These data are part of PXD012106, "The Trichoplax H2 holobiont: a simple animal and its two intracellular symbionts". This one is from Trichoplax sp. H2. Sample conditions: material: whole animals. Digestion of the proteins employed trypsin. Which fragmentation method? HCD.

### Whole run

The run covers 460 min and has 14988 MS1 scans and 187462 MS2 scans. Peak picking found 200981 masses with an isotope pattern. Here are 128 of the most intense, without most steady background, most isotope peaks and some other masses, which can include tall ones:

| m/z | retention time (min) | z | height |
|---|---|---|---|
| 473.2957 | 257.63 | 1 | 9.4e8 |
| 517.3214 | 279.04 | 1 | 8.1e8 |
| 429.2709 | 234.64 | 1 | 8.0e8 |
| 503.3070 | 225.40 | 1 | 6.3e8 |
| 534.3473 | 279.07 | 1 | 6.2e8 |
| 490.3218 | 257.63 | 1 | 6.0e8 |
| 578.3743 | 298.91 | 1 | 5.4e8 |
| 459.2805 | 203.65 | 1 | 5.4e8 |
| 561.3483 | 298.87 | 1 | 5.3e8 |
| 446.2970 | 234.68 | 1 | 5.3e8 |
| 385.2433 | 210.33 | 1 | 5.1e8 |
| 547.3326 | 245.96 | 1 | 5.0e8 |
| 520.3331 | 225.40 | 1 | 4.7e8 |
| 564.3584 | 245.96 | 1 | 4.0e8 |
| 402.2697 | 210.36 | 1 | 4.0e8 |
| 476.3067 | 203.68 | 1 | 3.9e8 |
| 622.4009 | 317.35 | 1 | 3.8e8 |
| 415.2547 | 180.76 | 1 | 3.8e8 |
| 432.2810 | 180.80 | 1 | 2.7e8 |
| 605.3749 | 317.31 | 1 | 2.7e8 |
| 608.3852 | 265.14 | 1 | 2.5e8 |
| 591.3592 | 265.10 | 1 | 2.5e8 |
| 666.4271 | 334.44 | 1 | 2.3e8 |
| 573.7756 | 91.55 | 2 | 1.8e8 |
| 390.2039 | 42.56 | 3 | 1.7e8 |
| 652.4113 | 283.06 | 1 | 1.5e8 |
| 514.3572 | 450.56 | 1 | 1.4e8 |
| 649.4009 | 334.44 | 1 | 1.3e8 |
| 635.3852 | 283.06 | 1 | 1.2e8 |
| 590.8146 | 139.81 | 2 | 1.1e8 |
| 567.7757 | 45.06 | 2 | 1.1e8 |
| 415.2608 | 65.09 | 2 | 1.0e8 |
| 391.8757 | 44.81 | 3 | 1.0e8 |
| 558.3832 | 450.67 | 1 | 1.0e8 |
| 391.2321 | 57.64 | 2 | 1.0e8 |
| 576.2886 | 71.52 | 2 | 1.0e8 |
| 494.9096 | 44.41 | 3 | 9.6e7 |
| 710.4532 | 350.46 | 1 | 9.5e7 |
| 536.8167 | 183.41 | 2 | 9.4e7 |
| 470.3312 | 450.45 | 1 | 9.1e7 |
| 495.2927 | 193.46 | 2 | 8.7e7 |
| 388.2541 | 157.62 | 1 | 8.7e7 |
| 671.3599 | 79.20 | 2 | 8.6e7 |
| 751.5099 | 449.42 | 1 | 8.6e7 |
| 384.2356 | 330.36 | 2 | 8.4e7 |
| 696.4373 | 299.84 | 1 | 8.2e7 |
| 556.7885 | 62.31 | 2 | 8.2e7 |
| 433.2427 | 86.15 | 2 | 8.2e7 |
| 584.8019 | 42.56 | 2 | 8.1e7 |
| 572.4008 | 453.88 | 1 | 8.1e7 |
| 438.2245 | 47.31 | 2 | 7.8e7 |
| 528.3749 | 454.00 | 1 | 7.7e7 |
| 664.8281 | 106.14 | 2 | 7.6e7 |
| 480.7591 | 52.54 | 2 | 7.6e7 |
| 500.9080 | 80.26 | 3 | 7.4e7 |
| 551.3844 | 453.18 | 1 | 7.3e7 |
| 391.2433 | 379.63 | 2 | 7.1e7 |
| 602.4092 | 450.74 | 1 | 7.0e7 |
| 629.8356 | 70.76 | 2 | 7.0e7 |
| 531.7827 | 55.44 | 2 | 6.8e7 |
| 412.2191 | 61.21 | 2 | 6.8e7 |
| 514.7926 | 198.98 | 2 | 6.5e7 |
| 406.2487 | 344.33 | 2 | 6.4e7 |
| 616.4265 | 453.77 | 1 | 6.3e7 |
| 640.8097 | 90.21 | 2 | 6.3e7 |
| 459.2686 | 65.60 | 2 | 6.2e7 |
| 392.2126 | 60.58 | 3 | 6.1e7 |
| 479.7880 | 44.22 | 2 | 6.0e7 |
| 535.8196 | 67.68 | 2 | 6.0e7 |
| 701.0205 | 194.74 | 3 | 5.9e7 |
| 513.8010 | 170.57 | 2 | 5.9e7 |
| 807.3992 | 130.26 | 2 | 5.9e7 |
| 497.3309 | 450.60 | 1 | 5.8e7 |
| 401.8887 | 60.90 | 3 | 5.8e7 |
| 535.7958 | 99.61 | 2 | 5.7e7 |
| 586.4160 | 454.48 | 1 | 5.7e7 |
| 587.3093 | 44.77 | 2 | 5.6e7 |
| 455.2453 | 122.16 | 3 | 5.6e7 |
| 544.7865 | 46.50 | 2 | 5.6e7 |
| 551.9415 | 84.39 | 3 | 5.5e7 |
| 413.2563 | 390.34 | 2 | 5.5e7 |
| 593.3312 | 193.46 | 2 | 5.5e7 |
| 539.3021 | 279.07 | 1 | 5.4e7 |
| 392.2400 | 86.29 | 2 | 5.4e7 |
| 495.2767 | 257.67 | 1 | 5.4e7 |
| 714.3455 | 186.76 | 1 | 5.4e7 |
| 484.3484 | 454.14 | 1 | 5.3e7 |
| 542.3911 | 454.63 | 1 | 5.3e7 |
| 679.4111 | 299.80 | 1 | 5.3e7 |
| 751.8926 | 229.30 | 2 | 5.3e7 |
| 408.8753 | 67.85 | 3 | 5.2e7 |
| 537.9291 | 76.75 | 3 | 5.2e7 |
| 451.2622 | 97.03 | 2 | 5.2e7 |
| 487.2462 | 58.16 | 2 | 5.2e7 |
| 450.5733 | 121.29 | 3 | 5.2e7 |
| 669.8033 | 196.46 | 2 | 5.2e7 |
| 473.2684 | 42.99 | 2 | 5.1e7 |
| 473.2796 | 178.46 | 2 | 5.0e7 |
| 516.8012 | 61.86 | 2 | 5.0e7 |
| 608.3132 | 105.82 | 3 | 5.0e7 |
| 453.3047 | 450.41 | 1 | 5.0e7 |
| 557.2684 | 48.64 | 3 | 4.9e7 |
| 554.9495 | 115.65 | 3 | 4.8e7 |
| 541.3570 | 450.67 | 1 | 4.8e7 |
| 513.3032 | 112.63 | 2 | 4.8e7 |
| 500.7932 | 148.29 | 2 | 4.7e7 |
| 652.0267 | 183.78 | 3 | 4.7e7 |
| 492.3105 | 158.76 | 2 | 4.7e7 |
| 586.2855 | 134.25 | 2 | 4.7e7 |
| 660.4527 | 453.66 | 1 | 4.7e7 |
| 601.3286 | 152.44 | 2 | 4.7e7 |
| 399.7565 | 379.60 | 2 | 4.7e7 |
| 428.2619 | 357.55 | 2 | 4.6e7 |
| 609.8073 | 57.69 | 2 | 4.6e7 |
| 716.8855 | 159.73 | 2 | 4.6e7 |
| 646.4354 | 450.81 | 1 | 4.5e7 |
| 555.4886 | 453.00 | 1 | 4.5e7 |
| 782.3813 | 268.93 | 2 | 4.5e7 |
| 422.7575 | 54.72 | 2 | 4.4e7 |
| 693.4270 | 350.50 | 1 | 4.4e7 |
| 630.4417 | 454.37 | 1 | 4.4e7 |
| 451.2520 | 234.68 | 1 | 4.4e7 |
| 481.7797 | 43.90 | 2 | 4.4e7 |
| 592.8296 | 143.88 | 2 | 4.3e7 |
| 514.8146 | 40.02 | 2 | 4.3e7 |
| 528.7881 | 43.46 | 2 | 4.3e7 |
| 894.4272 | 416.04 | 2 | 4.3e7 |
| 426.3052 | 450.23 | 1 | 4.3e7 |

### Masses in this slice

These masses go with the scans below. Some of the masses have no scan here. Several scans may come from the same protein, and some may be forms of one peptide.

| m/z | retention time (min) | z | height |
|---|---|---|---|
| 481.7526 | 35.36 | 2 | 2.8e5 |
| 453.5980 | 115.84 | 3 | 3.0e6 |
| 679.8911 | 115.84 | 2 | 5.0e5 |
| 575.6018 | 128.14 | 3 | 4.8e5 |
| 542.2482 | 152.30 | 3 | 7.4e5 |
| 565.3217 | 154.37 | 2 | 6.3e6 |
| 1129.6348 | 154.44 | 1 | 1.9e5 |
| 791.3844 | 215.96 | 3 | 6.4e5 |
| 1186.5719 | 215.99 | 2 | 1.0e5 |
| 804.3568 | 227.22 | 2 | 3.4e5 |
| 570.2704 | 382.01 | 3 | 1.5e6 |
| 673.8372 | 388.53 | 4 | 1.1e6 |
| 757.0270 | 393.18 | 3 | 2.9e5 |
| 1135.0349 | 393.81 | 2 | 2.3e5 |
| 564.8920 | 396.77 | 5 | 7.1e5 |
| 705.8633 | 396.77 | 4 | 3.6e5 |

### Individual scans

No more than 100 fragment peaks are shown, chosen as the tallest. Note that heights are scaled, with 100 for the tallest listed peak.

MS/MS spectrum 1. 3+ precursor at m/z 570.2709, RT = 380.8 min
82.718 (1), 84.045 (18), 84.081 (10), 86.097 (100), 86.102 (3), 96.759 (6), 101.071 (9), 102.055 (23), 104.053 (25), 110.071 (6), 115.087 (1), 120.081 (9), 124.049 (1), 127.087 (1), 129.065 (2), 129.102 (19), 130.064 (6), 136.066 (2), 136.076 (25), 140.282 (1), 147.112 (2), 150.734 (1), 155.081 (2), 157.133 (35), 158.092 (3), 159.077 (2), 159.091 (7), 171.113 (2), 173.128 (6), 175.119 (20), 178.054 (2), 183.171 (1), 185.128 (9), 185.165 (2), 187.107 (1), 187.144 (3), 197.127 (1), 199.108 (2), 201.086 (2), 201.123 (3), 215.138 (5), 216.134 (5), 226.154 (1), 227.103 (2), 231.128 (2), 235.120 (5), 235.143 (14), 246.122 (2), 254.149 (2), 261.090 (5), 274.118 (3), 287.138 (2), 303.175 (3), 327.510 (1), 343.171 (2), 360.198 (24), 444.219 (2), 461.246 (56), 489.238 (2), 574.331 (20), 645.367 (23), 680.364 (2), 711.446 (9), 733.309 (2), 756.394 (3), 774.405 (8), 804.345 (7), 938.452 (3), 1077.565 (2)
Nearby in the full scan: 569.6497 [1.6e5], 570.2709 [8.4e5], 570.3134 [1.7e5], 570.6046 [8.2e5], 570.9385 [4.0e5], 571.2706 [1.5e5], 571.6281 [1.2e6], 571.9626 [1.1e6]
Ions assigned:
175.12	y1
303.18	y2
360.20	y3
461.25	y4
231.13	y4(2+)
574.33	y5
645.37	y6
774.41	y7
216.13	b2
489.24	b4
733.31	b6
804.35	b7
158.09	y1-NH3
343.17	y3-NH3
444.22	y4-NH3
756.39	y7-H2O
199.11	b2-NH3
157.13	AI-CO internal
159.08	TG internal
185.13	AI internal
187.14	IT-CO internal
197.13	IT-H2O internal
201.09	EA internal
215.14	IT internal
246.12	SW-CO internal
261.09	ME internal
274.12	SW internal
84.05	E-H2O immonium
84.08	K-NH3 immonium
86.10	L/I immonium
101.07	Q immonium
102.06	E immonium
104.05	M immonium
159.09	W immonium
ID: SKSWEDAMEAITGQR - 99%
Source protein: Angiotensin-converting enzyme (TRIADDRAFT_37492, B3RUA8, Trichoplax adhaerens)

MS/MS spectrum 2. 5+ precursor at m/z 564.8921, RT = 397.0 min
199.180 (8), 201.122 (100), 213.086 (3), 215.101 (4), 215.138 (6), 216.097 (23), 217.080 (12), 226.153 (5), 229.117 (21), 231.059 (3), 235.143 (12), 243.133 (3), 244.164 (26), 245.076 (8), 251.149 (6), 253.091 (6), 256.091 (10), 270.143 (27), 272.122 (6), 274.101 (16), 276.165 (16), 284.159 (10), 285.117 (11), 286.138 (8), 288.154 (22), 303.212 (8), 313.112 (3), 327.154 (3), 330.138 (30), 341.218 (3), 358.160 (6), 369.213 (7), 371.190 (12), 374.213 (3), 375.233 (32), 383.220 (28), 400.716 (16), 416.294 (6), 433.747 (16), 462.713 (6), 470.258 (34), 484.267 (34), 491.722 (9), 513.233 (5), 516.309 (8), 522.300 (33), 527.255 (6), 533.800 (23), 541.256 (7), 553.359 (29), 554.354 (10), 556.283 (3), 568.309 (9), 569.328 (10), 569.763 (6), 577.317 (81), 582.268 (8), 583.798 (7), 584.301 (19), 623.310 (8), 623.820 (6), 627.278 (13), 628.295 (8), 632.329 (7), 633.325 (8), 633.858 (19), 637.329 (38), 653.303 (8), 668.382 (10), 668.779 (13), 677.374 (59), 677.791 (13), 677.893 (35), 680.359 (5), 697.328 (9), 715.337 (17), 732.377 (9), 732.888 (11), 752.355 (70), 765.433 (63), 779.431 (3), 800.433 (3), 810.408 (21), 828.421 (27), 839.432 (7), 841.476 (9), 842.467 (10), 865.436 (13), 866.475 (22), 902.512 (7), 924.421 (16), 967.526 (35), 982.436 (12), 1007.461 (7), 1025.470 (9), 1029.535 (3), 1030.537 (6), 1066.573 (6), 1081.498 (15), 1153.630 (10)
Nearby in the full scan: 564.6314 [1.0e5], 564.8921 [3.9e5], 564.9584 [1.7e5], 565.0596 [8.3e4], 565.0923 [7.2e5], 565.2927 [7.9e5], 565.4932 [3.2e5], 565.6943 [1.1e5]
Ions assigned:
303.21	y2
416.29	y3
553.36	y4
668.38	y5
765.43	y6
383.22	y6(2+)
866.48	y7
433.75	y7(2+)
967.53	y8
484.27	y8(2+)
533.80	y9(2+)
1153.63	y10
577.32	y10(2+)
633.86	y11(2+)
677.37	y12(2+)
680.36	y19(3+)
216.10	b3
330.14	b4
982.44	b10
491.72	b10(2+)
1081.50	b11
541.26	b11(2+)
569.76	b12(2+)
627.28	b13(2+)
677.79	b14(2+)
374.21	y6-H2O(2+)
568.31	y10-H2O(2+)
313.11	b4-NH3
256.09	GDT-H2O internal
270.14	SLS-H2O internal
272.12	VGD internal
274.10	GDT internal
288.15	SLS internal
582.27	PAFHE internal
653.30	PAFHEA internal
ID: SGANPAFHEAVGDTISLSVTTPDHLRK - 99%
Source protein: Angiotensin-converting enzyme (TRIADDRAFT_37492, B3RUA8, Trichoplax adhaerens)

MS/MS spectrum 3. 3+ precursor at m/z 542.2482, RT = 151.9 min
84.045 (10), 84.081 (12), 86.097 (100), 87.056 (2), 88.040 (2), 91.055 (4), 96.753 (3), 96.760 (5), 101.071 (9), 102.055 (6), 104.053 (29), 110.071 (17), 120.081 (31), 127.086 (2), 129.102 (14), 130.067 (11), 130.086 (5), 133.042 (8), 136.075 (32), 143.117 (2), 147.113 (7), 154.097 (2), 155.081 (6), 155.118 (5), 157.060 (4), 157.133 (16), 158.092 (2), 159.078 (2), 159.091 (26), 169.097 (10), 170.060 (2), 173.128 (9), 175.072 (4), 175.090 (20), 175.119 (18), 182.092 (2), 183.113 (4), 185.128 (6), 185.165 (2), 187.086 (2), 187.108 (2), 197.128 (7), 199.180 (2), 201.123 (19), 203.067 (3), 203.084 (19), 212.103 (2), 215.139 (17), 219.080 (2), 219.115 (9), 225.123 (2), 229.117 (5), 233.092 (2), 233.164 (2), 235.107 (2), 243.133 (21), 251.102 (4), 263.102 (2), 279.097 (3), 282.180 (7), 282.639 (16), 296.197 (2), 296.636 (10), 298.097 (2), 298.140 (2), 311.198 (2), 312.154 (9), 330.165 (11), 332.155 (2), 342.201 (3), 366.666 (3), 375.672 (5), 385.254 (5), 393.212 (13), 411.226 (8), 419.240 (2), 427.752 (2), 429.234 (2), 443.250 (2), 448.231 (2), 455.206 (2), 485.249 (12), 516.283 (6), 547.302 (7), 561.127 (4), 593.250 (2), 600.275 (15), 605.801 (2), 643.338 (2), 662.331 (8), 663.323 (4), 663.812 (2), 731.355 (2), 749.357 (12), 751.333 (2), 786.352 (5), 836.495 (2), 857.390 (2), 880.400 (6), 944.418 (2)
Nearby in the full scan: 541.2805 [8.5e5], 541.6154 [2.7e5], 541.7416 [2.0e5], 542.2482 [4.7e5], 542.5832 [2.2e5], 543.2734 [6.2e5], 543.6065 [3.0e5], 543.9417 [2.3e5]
Ions assigned:
175.12	y1
485.25	y3
600.28	y4
786.35	y5
857.39	y6
944.42	y7
158.09	y1-NH3
182.09	b2-H2O
455.21	b4-H2O
593.25	b5-NH3
296.64	b5-H2O(2+)
332.16	b6-H2O(2+)
375.67	b7-H2O(2+)
101.07	a1
157.13	AI-CO internal
185.13	AI internal
235.11	DF-CO internal
263.10	DF internal
298.10	C[+57.0215]H internal
84.05	Q-NH3 immonium
86.10	L/I immonium
88.04	D immonium
110.07	H immonium
120.08	F immonium
133.04	C(cam) immonium
136.08	Y immonium
159.09	W immonium
ID: QAIC[+57.0215]HASAWDFYR - 99%
Source protein: Angiotensin-converting enzyme (TRIADDRAFT_37492, B3RUA8, Trichoplax adhaerens)
Probable second peptide in the scan: MAMSDVLC[+57.0215]R [z=2] - b2 203.08, y3 448.23, y4 547.30, y5 662.33, y6 749.36, y7 880.40

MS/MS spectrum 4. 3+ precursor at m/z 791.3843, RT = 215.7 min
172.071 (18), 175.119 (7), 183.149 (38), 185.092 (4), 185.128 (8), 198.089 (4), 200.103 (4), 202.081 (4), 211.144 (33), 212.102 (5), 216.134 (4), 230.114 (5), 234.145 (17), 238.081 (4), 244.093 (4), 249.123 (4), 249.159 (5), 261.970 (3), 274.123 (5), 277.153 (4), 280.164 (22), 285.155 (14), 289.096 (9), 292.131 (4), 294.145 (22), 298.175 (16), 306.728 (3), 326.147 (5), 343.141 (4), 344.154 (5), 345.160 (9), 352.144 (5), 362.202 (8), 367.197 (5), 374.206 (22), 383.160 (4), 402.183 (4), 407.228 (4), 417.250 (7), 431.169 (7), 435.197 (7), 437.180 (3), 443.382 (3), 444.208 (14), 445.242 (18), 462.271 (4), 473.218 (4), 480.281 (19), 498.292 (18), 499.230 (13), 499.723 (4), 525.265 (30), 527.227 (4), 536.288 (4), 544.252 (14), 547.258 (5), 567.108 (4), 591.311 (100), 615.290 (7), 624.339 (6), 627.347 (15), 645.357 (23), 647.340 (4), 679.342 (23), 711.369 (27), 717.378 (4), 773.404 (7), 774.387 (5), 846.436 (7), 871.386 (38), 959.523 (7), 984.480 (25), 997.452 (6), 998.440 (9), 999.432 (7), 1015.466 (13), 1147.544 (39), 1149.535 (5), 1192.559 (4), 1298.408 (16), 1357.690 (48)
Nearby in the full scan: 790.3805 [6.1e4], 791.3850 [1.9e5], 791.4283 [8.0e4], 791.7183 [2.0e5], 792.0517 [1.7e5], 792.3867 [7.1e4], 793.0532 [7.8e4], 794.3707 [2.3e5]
Ions assigned:
234.15	y2
362.20	y3
525.27	y4
624.34	y5
711.37	y6
871.39	y7
984.48	y8
1147.54	y9
1357.69	y11
679.34	y11(2+)
185.13	b2
345.16	b3
473.22	b4
544.25	b5
615.29	b6
1015.47	b10
216.13	y2-H2O
527.23	b5-NH3
997.45	b10-H2O
998.44	b10-NH3
200.10	AAG internal
326.15	NTQ-H2O internal
344.15	NTQ internal
374.21	PLY internal
402.18	LC[+57.0215]Q internal
431.17	C[+57.0215]QAA internal
ID: ALC[+57.0215]QAAGNTQPLYLC[+57.0215]SVYQSK - 99%
Source protein: Angiotensin-converting enzyme (TRIADDRAFT_37492, B3RUA8, Trichoplax adhaerens)

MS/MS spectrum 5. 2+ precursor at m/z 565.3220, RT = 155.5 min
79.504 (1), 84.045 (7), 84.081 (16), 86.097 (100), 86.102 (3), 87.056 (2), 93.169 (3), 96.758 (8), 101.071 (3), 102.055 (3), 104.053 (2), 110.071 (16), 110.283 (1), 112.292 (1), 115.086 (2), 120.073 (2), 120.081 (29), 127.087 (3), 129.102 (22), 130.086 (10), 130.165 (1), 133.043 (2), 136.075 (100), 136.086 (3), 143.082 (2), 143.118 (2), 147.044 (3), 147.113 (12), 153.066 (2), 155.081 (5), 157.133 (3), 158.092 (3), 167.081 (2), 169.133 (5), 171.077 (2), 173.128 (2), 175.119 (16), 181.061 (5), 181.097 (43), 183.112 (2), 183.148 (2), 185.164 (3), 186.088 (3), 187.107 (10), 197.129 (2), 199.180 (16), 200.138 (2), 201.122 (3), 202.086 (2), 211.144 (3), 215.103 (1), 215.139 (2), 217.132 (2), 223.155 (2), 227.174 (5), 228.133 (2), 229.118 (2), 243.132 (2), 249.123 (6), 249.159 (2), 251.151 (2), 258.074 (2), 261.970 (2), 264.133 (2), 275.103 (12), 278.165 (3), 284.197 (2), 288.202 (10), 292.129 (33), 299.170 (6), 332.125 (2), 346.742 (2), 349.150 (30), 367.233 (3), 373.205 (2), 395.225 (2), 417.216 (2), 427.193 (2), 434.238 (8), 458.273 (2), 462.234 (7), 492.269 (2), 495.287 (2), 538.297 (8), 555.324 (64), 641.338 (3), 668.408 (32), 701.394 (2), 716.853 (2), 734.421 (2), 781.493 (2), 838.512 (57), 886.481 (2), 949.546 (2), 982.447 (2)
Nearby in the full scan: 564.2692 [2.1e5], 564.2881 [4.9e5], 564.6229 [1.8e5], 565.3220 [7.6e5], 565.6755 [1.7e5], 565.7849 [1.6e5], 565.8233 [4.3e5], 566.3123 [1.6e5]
Ions assigned:
175.12	y1
458.27	y4
555.32	y5
278.17	y5(2+)
668.41	y6
781.49	y7
838.51	y8
292.13	b2
349.15	b3
462.23	b4
158.09	y1-NH3
538.30	y5-NH3
949.55	y9-NH3
275.10	b2-NH3
332.13	b3-NH3
264.13	a2
434.24	a4
169.13	PV-CO internal
183.15	IP-CO internal
186.09	QG internal
187.11	VS internal
197.13	PV internal
199.18	II-CO internal
211.14	IP internal
227.17	II internal
284.20	GII internal
299.17	QGI internal
84.05	Q-NH3 immonium
86.10	L/I immonium
101.07	Q immonium
136.08	Y immonium
ID: YQGIIPPVSR - 99%
Source protein: Angiotensin-converting enzyme (TRIADDRAFT_37492, B3RUA8, Trichoplax adhaerens)

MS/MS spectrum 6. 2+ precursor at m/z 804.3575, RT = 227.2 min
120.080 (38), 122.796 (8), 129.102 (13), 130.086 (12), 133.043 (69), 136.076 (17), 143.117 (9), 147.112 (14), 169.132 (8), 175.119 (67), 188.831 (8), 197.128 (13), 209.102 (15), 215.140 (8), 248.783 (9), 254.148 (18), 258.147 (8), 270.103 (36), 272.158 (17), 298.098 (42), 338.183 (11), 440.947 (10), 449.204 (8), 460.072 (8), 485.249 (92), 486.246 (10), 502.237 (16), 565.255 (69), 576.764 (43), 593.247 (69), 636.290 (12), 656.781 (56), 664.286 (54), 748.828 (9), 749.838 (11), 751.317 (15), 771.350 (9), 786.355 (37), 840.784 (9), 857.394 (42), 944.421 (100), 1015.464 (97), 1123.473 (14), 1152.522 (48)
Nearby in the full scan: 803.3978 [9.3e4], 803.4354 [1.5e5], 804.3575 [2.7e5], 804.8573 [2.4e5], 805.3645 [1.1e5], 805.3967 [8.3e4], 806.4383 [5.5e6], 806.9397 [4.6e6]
Relative to scan 3, this peptide measures about 17.02 Da lighter. The peaks in common include that scan's y1, y3, y5, y6 and y7.
Ions assigned:
175.12	y1
338.18	y2
485.25	y3
786.36	y5
857.39	y6
944.42	y7
1015.46	y8
1152.52	y9
576.76	y9(2+)
656.78	y10(2+)
748.83	y12(2+)
593.25	b5
664.29	b6
751.32	b7
1123.47	b10
565.26	a5
636.29	a6
209.10	HA internal
270.10	C[+57.0215]H-CO internal
298.10	C[+57.0215]H internal
120.08	F immonium
133.04	C(cam) immonium
136.08	Y immonium
ID: [-17.0265]-QAIC[+57.0215]HASAWDFYR - 99%
Source protein: Angiotensin-converting enzyme (TRIADDRAFT_37492, B3RUA8, Trichoplax adhaerens)

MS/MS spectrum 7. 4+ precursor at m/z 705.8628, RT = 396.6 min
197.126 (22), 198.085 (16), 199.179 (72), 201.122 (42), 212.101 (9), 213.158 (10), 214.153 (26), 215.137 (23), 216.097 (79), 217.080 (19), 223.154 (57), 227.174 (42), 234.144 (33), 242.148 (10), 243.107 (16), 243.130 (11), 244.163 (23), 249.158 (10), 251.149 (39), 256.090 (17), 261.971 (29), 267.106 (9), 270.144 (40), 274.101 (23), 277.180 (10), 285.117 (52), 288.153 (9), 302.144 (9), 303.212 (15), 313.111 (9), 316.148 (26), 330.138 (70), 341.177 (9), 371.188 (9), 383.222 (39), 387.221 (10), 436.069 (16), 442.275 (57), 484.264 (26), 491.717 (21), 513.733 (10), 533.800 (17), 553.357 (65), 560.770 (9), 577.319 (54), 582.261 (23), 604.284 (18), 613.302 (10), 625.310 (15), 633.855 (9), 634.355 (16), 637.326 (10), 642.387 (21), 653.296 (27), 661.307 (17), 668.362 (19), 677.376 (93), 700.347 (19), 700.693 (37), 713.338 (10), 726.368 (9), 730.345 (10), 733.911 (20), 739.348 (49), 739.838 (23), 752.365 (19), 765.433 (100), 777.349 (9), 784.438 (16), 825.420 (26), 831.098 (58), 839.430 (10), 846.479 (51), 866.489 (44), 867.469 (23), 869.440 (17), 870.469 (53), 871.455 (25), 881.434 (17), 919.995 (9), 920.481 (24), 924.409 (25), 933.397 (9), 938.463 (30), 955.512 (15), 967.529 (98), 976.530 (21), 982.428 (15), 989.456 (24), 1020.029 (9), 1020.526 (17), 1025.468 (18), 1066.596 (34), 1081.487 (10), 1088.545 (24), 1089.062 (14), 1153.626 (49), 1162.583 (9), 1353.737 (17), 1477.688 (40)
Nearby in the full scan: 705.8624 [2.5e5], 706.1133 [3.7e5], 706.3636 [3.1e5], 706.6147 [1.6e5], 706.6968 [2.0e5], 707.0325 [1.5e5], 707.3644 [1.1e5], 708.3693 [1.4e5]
Same neutral mass as scan 2, in a different charge state and at about the same time. Recurring here: scan 2's y7, y8, y8(2+), y9(2+), y10, y10(2+), y11(2+) and y12(2+).
Ions assigned:
303.21	y2
553.36	y4
277.18	y4(2+)
765.43	y6
383.22	y6(2+)
866.49	y7
967.53	y8
484.26	y8(2+)
1066.60	y9
533.80	y9(2+)
1153.63	y10
577.32	y10(2+)
633.86	y11(2+)
1353.74	y12
677.38	y12(2+)
733.91	y13(2+)
784.44	y14(2+)
870.47	y16(2+)
920.00	y17(2+)
955.51	y18(2+)
1020.03	y19(2+)
1088.55	y20(2+)
831.10	y23(3+)
216.10	b3
330.14	b4
982.43	b10
491.72	b10(2+)
1081.49	b11
668.36	y12-H2O(2+)
198.09	b3-H2O
313.11	b4-NH3
560.77	b12-H2O(2+)
302.14	a4
197.13	TI-H2O internal
201.12	IS internal
212.10	NP internal
215.14	TI internal
217.08	DT internal
223.15	HL-CO internal
243.11	GAN internal
251.15	HL internal
256.09	GDT-H2O internal
267.11	HE internal
270.14	SLS-H2O internal
274.10	GDT internal
288.15	SLS internal
387.22	SLSV internal
582.26	PAFHE internal
653.30	PAFHEA internal
1020.53	y19(2+) 13C
ID: SGANPAFHEAVGDTISLSVTTPDHLRK - 99%
Source protein: Angiotensin-converting enzyme (TRIADDRAFT_37492, B3RUA8, Trichoplax adhaerens)

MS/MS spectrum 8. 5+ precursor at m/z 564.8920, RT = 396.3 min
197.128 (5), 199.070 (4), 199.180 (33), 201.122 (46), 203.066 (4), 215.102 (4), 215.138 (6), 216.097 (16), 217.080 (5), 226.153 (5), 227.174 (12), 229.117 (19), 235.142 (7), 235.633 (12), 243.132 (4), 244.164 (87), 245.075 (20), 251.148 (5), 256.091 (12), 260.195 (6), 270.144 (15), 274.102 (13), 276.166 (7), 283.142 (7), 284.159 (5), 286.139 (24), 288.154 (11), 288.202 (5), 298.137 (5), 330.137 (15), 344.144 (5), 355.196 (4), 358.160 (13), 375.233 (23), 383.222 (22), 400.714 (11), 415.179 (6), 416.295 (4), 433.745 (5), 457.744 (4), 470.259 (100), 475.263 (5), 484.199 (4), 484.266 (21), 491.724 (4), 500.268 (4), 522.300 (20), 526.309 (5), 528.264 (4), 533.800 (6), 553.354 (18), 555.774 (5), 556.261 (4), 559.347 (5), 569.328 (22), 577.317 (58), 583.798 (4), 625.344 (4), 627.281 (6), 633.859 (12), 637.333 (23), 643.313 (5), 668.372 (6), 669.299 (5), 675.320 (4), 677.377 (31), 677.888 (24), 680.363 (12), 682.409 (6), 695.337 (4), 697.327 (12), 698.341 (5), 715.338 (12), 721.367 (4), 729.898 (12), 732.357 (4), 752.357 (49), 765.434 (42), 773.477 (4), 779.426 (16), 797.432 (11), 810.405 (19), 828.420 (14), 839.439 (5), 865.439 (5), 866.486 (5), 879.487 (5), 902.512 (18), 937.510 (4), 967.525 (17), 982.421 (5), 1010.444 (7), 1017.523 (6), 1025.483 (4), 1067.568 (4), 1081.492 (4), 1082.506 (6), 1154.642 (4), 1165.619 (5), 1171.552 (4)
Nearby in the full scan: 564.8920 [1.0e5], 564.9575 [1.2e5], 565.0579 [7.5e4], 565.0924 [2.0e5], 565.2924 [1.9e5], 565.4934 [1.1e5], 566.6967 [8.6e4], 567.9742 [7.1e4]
The same precursor as scan 2. Recurring here: that scan's y7(2+), y8, y8(2+), y9(2+), y10(2+), y11(2+), y12(2+) and y19(3+).
Ions assigned:
416.30	y3
553.35	y4
668.37	y5
765.43	y6
383.22	y6(2+)
866.49	y7
433.75	y7(2+)
967.53	y8
484.27	y8(2+)
533.80	y9(2+)
577.32	y10(2+)
633.86	y11(2+)
677.38	y12(2+)
680.36	y19(3+)
216.10	b3
330.14	b4
982.42	b10
491.72	b10(2+)
1081.49	b11
627.28	b13(2+)
475.26	y8-H2O(2+)
625.34	y11-NH3(2+)
669.30	b14-NH3(2+)
256.09	GDT-H2O internal
270.14	SLS-H2O internal
274.10	GDT internal
288.15	SLS internal
415.18	TTPD internal
ID: SGANPAFHEAVGDTISLSVTTPDHLRK - 99%
Source protein: Angiotensin-converting enzyme (TRIADDRAFT_37492, B3RUA8, Trichoplax adhaerens)

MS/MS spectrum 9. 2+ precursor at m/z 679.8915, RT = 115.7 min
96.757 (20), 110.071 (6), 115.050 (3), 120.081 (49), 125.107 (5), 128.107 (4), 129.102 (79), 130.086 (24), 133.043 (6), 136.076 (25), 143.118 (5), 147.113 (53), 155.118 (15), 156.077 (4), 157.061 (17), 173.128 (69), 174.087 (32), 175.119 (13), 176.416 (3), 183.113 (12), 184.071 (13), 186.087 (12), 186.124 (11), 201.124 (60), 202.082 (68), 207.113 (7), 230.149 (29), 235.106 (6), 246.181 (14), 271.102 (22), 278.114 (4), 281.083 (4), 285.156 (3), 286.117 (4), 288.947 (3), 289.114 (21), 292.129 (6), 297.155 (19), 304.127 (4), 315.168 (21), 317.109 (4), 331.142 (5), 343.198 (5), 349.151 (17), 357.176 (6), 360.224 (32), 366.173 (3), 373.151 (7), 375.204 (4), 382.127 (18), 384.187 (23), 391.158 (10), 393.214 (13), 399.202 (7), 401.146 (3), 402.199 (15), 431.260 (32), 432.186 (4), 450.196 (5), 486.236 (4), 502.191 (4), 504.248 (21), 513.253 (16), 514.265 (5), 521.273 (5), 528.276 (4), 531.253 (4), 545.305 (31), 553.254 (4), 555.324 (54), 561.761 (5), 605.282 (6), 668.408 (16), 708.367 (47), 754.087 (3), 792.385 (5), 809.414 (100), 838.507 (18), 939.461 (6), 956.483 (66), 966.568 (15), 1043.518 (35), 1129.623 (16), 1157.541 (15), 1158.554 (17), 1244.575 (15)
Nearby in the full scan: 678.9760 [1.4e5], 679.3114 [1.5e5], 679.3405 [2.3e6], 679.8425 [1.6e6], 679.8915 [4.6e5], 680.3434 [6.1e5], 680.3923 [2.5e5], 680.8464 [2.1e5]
Compared with scan 5, the neutral mass is about 229.14 Da heavier. Shared peaks include scan 5's y1, y5, y6 and y8. Moved by the same mass: scan 5's b2 to 521.27 (b4 here).
Ions assigned:
175.12	y1
555.32	y5
668.41	y6
838.51	y8
966.57	y9
1129.62	y10
230.15	b2
393.21	b3
521.27	b4
375.20	b3-H2O
504.25	b4-NH3
136.08	Y immonium
ID: TKYQGIIPPVSR - 90%
Source protein: Angiotensin-converting enzyme (TRIADDRAFT_37492, B3RUA8, Trichoplax adhaerens)

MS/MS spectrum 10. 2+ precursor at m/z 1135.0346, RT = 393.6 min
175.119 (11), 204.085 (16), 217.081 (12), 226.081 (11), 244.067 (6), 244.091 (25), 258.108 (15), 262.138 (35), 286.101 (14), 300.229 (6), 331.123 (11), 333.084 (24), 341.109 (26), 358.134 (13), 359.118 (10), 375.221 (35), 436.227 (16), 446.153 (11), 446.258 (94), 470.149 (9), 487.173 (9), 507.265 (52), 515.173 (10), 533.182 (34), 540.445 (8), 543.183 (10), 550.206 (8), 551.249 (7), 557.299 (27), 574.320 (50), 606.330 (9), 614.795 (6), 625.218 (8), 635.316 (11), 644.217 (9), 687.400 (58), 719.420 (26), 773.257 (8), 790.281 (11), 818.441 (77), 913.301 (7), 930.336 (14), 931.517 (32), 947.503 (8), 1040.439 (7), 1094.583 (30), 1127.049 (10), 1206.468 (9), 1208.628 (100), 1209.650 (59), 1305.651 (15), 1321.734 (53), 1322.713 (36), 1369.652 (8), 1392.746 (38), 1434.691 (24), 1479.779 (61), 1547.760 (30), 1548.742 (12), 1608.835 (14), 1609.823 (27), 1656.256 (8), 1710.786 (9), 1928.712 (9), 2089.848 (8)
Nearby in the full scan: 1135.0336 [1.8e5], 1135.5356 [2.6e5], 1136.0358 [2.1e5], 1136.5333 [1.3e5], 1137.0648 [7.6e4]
Ions assigned:
262.14	y2
375.22	y3
446.26	y4
574.32	y5
687.40	y6
818.44	y7
931.52	y8
1094.58	y9
1208.63	y10
1392.75	y12
1479.78	y13
1608.84	y14
533.18	b5
790.28	b7
286.10	b3-H2O
515.17	b5-H2O
644.22	b6-NH3
773.26	b7-NH3
930.34	b9-H2O
217.08	SE internal
226.08	EN-H2O internal
244.09	EN internal
258.11	QE internal
331.12	SEN internal
341.11	END-H2O internal
358.13	NDQ internal
359.12	END internal
487.17	ENDQ internal
ID: SSENDQESAINYLMLQALDK - 99%
Source protein: Angiotensin-converting enzyme (TRIADDRAFT_37492, B3RUA8, Trichoplax adhaerens)

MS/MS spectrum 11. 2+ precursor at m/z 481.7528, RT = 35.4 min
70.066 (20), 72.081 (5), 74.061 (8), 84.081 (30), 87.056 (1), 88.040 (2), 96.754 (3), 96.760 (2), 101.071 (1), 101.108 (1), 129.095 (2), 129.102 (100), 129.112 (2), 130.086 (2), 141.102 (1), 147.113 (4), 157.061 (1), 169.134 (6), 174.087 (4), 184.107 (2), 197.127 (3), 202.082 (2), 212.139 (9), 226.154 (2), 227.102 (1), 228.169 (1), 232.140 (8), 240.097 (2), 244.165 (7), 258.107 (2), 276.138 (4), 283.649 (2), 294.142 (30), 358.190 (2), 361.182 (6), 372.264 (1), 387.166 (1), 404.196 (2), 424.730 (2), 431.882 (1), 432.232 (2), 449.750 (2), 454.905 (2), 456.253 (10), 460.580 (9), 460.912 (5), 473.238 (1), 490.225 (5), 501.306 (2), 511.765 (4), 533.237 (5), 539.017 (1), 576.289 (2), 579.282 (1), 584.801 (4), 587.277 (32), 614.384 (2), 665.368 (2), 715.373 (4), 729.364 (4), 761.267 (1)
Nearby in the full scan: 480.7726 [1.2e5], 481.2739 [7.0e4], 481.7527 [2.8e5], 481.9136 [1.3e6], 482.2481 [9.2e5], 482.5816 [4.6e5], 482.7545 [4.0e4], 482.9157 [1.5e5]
Ions assigned:
147.11	y1
244.17	y2
372.26	y3
501.31	y4
614.38	y5
424.73	y7(2+)
202.08	b2
129.10	y1-H2O
130.09	y1-NH3
226.15	y2-H2O
87.06	a1
174.09	a2
449.75	prec-CH4SO(2+)
473.24	prec-NH3(2+)
70.07	P immonium
84.08	K-NH3 immonium
101.11	K immonium
ID: NSM[+15.9949]LEKPK - 90%
Source protein: Angiotensin-converting enzyme (TRIADDRAFT_37492, B3RUA8, Trichoplax adhaerens)

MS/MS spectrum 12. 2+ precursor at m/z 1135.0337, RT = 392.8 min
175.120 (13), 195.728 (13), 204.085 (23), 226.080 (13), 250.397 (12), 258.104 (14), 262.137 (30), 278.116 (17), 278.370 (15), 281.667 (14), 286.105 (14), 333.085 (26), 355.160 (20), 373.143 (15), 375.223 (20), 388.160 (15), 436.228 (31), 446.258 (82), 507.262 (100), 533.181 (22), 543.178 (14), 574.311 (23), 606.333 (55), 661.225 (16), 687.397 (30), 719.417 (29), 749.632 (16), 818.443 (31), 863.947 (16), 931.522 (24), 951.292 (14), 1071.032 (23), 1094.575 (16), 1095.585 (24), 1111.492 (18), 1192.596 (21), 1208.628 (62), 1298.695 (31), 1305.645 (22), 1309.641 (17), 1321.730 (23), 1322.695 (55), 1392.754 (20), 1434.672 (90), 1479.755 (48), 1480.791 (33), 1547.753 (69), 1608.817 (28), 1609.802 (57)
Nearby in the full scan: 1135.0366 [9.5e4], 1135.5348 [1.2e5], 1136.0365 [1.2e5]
Same precursor as scan 10. Shared peaks include scan 10's y6, y7, y8, y9, y10, y12, y13 and y14.
Ions assigned:
262.14	y2
375.22	y3
446.26	y4
574.31	y5
687.40	y6
818.44	y7
931.52	y8
1094.58	y9
1208.63	y10
1321.73	y11
1392.75	y12
1479.76	y13
1608.82	y14
533.18	b5
286.11	b3-H2O
ID: SSENDQESAINYLMLQALDK - 99%
Source protein: Angiotensin-converting enzyme (TRIADDRAFT_37492, B3RUA8, Trichoplax adhaerens)

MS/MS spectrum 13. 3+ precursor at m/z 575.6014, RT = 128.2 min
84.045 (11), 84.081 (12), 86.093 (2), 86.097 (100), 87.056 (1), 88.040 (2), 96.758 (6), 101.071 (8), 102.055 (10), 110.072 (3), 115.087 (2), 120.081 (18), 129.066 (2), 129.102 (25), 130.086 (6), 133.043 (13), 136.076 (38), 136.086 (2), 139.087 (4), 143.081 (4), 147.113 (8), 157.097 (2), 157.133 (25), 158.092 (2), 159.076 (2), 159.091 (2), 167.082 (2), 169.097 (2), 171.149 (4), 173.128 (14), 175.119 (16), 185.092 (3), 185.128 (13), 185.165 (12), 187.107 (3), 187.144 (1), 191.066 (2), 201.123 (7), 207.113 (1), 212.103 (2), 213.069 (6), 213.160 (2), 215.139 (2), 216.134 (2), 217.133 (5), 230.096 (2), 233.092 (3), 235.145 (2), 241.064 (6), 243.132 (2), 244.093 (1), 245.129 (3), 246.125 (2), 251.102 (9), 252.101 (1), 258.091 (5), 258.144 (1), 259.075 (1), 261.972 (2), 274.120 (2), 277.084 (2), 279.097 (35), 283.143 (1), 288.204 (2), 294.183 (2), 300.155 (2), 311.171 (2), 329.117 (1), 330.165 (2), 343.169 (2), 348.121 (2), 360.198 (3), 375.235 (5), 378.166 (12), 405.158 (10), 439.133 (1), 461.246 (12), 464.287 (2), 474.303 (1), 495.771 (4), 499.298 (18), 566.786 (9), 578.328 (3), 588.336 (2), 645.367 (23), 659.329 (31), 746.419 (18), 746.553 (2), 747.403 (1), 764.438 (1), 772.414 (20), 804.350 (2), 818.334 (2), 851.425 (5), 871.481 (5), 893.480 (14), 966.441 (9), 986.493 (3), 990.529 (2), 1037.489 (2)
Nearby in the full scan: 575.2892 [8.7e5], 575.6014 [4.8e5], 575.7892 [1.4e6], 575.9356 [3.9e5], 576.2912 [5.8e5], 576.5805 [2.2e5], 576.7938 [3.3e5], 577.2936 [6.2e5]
Against scan 1, the neutral mass is about 15.99 Da heavier. The peaks in common include that scan's b2, b7, y1, y3, y4 and y6.
Ions assigned:
175.12	y1
360.20	y3
461.25	y4
645.37	y6
216.13	b2
245.13	b4(2+)
804.35	b7
158.09	y1-NH3
343.17	y3-NH3
143.08	b3-H2O(2+)
348.12	AM[+15.9949]E internal
84.05	E-H2O immonium
84.08	K-NH3 immonium
86.10	L/I immonium
88.04	D immonium
101.07	Q immonium
102.06	E immonium
159.09	W immonium
ID: SKSWEDAM[+15.9949]EAITGQR - 99%
Source protein: Angiotensin-converting enzyme (TRIADDRAFT_37492, B3RUA8, Trichoplax adhaerens)
Probable second peptide in the scan: C[+57.0215]PFTGNVSIR [z=2] - b2 258.09, y2 288.20, y3 375.24, b3 405.16, y4 474.30, y7 746.42, y8 893.48, y9 990.53

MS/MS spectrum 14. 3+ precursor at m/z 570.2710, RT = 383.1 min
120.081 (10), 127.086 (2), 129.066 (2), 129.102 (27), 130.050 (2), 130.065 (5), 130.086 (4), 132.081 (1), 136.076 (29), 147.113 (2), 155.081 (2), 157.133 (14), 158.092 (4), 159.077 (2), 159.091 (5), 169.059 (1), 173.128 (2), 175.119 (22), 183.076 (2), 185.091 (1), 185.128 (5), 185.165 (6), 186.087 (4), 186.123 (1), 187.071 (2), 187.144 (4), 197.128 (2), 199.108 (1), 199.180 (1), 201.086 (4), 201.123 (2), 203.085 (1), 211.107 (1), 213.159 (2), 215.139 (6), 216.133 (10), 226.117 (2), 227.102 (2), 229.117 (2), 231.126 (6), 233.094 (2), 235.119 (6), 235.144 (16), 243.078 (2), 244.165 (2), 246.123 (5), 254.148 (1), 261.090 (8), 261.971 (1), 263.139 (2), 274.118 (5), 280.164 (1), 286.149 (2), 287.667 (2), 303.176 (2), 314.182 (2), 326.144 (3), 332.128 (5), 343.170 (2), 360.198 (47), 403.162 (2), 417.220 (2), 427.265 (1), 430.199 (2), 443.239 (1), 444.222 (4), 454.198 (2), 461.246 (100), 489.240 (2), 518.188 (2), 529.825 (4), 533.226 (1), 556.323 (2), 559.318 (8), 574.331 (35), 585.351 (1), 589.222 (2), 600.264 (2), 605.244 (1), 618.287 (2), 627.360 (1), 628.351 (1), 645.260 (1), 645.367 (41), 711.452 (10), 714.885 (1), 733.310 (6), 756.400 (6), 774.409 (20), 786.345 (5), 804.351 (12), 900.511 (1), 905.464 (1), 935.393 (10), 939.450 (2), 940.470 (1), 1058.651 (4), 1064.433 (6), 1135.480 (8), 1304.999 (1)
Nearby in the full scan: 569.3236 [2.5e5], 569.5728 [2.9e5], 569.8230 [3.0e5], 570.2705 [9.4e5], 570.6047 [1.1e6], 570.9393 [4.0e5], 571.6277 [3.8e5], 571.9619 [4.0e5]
The same precursor as scan 1, but 2 min later. Recurring here: that scan's y1, y2, y3, y4, y4(2+), y5, y6 and y7.
Ions assigned:
175.12	y1
303.18	y2
360.20	y3
461.25	y4
231.13	y4(2+)
574.33	y5
287.67	y5(2+)
645.37	y6
774.41	y7
216.13	b2
489.24	b4
618.29	b5
733.31	b6
804.35	b7
935.39	b8
1064.43	b9
1135.48	b10
158.09	y1-NH3
286.15	y2-NH3
343.17	y3-NH3
443.24	y4-H2O
444.22	y4-NH3
556.32	y5-H2O
627.36	y6-H2O
314.18	y6-H2O(2+)
756.40	y7-H2O
199.11	b2-NH3
786.35	b7-H2O
157.13	AI-CO internal
159.08	TG internal
183.08	EA-H2O internal
185.13	AI internal
186.09	GQ internal
187.07	DA internal
187.14	IT-CO internal
197.13	IT-H2O internal
201.09	EA internal
203.09	AM internal
215.14	IT internal
233.09	ME-CO internal
243.08	ME-H2O internal
246.12	SW-CO internal
261.09	ME internal
274.12	SW internal
332.13	AME internal
403.16	SWE internal
518.19	SWED internal
159.09	W immonium
ID: SKSWEDAMEAITGQR - 98%
Source protein: Angiotensin-converting enzyme (TRIADDRAFT_37492, B3RUA8, Trichoplax adhaerens)

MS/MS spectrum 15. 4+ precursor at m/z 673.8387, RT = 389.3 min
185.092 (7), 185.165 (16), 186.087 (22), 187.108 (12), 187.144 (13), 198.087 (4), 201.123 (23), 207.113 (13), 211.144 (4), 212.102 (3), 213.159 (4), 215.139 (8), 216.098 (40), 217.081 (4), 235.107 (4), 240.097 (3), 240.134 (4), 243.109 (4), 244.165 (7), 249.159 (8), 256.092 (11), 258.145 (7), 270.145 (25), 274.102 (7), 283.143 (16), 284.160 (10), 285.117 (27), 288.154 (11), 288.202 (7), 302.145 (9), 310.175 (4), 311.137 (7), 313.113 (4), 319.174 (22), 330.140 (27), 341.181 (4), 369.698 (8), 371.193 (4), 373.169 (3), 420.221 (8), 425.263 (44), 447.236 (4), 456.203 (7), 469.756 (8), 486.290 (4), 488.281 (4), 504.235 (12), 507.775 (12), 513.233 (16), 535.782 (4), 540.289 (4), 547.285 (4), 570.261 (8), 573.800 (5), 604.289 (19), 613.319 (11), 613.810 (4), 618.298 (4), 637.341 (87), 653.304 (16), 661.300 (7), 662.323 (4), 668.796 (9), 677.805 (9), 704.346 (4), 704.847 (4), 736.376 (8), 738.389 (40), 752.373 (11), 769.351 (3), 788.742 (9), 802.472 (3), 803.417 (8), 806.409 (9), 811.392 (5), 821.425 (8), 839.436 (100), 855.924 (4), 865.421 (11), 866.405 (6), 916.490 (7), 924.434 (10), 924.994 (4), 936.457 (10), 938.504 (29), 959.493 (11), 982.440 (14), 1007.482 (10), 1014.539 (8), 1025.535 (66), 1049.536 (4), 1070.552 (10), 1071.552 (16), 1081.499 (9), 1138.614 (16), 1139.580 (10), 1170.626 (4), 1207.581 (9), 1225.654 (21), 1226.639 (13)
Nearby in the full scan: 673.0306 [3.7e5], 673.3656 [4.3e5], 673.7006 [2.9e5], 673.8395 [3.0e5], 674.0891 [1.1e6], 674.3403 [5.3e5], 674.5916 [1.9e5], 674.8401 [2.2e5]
Relative to scan 7, the neutral mass is about 128.10 Da lighter. Recurring here: scan 7's b3, b4, b10 and b11. Moved by the same mass, divided by the ion's charge: that scan's y4 to 425.26 (y3 here), y6 to 637.34 (y5 here), y6(2+) to 319.17 (y5(2+) here), y7 to 738.39 (y6 here), y8 to 839.44 (y7 here).
Ions assigned:
288.20	y2
425.26	y3
540.29	y4
637.34	y5
319.17	y5(2+)
738.39	y6
369.70	y6(2+)
839.44	y7
420.22	y7(2+)
938.50	y8
469.76	y8(2+)
1025.54	y9
1138.61	y10
1225.65	y11
216.10	b3
330.14	b4
456.20	b9(2+)
982.44	b10
1081.50	b11
677.81	b14(2+)
821.43	y7-H2O
198.09	b3-H2O
313.11	b4-NH3
668.80	b14-H2O(2+)
769.35	b16-NH3(2+)
302.15	a4
186.09	AN internal
187.11	SV internal
187.14	TI-CO internal
201.12	IS internal
212.10	NP internal
215.14	TI internal
217.08	DT internal
243.11	GAN internal
256.09	GDT-H2O internal
270.15	SLS-H2O internal
274.10	GDT internal
288.15	SLS internal
373.17	VGDT internal
653.30	PAFHEA internal
ID: SGANPAFHEAVGDTISLSVTTPDHLR - 99%
Source protein: Angiotensin-converting enzyme (TRIADDRAFT_37492, B3RUA8, Trichoplax adhaerens)

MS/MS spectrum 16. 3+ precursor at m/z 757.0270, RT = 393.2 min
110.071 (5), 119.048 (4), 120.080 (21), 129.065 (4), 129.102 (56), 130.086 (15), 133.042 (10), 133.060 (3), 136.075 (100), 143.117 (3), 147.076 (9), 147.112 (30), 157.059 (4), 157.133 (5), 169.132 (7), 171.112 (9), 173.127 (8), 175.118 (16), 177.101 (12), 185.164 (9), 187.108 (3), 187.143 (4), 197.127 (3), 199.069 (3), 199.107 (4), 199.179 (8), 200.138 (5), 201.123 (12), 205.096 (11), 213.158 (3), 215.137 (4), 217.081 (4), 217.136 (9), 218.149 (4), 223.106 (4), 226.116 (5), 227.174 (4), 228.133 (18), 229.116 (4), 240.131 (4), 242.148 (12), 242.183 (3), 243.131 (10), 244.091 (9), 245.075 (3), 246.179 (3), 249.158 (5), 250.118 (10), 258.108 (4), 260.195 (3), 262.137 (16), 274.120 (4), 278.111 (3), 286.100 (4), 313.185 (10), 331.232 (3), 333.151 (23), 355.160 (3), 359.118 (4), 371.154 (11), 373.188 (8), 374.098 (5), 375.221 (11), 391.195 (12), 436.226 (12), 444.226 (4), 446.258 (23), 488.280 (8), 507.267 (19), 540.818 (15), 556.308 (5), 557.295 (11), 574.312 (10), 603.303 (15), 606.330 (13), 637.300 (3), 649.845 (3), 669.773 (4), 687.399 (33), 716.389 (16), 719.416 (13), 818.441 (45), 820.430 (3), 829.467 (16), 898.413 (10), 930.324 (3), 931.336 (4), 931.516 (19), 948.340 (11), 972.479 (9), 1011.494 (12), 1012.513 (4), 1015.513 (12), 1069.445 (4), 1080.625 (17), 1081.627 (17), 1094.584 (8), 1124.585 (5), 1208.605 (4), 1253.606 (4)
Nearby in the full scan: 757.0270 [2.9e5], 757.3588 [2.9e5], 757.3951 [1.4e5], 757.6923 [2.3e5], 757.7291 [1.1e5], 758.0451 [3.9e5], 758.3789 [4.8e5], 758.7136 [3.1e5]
The same neutral mass as scan 10, at another charge and at about the same time. Recurring here: scan 10's y3, y4, y5, y6, y7, y8, y9 and y10.
Ions assigned:
147.11	y1
262.14	y2
375.22	y3
446.26	y4
574.31	y5
687.40	y6
818.44	y7
931.52	y8
1094.58	y9
1208.61	y10
948.34	b9
129.10	y1-H2O
130.09	y1-NH3
556.31	y5-H2O
557.30	y5-NH3
157.06	b2-H2O
286.10	b3-H2O
930.32	b9-H2O
931.34	b9-NH3
147.08	a2
313.19	LQA internal
359.12	END internal
373.19	MLQ internal
391.20	INY internal
444.23	MLQA internal
136.08	Y immonium
ID: SSENDQESAINYLMLQALDK - 99%
Source protein: Angiotensin-converting enzyme (TRIADDRAFT_37492, B3RUA8, Trichoplax adhaerens)

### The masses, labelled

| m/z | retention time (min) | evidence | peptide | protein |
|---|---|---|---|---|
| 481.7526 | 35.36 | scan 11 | NSM[+15.9949]LEKPK | Angiotensin-converting enzyme (B3RUA8) |
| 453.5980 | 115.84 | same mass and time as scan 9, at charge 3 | TKYQGIIPPVSR | Angiotensin-converting enzyme (B3RUA8) |
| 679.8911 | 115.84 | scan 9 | TKYQGIIPPVSR | Angiotensin-converting enzyme (B3RUA8) |
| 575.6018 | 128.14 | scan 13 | SKSWEDAM[+15.9949]EAITGQR | Angiotensin-converting enzyme (B3RUA8) |
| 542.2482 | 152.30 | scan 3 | QAIC[+57.0215]HASAWDFYR | Angiotensin-converting enzyme (B3RUA8) |
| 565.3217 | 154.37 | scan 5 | YQGIIPPVSR | Angiotensin-converting enzyme (B3RUA8) |
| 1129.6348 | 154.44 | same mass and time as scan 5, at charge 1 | YQGIIPPVSR | Angiotensin-converting enzyme (B3RUA8) |
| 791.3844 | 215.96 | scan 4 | ALC[+57.0215]QAAGNTQPLYLC[+57.0215]SVYQSK | Angiotensin-converting enzyme (B3RUA8) |
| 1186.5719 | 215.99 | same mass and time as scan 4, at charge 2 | ALC[+57.0215]QAAGNTQPLYLC[+57.0215]SVYQSK | Angiotensin-converting enzyme (B3RUA8) |
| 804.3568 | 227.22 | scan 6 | [-17.0265]-QAIC[+57.0215]HASAWDFYR | Angiotensin-converting enzyme (B3RUA8) |
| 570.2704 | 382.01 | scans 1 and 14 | SKSWEDAMEAITGQR | Angiotensin-converting enzyme (B3RUA8) |
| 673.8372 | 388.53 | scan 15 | SGANPAFHEAVGDTISLSVTTPDHLR | Angiotensin-converting enzyme (B3RUA8) |
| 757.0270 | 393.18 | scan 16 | SSENDQESAINYLMLQALDK | Angiotensin-converting enzyme (B3RUA8) |
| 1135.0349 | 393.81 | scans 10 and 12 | SSENDQESAINYLMLQALDK | Angiotensin-converting enzyme (B3RUA8) |
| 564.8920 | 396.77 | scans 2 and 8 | SGANPAFHEAVGDTISLSVTTPDHLRK | Angiotensin-converting enzyme (B3RUA8) |
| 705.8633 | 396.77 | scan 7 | SGANPAFHEAVGDTISLSVTTPDHLRK | Angiotensin-converting enzyme (B3RUA8) |

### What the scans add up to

- Scans 1, 2, 3, 4, 5, 6, 7, 8, 9, 10, 11, 12, 13, 14, 15 and 16: 9 peptides of Angiotensin-converting enzyme (TRIADDRAFT_37492, B3RUA8, Trichoplax adhaerens). These scans cover residues 812-819, 822-834, 875-901, 907-926, 962-973, 1008-1028 and 1043-1057 of its 1127 residues.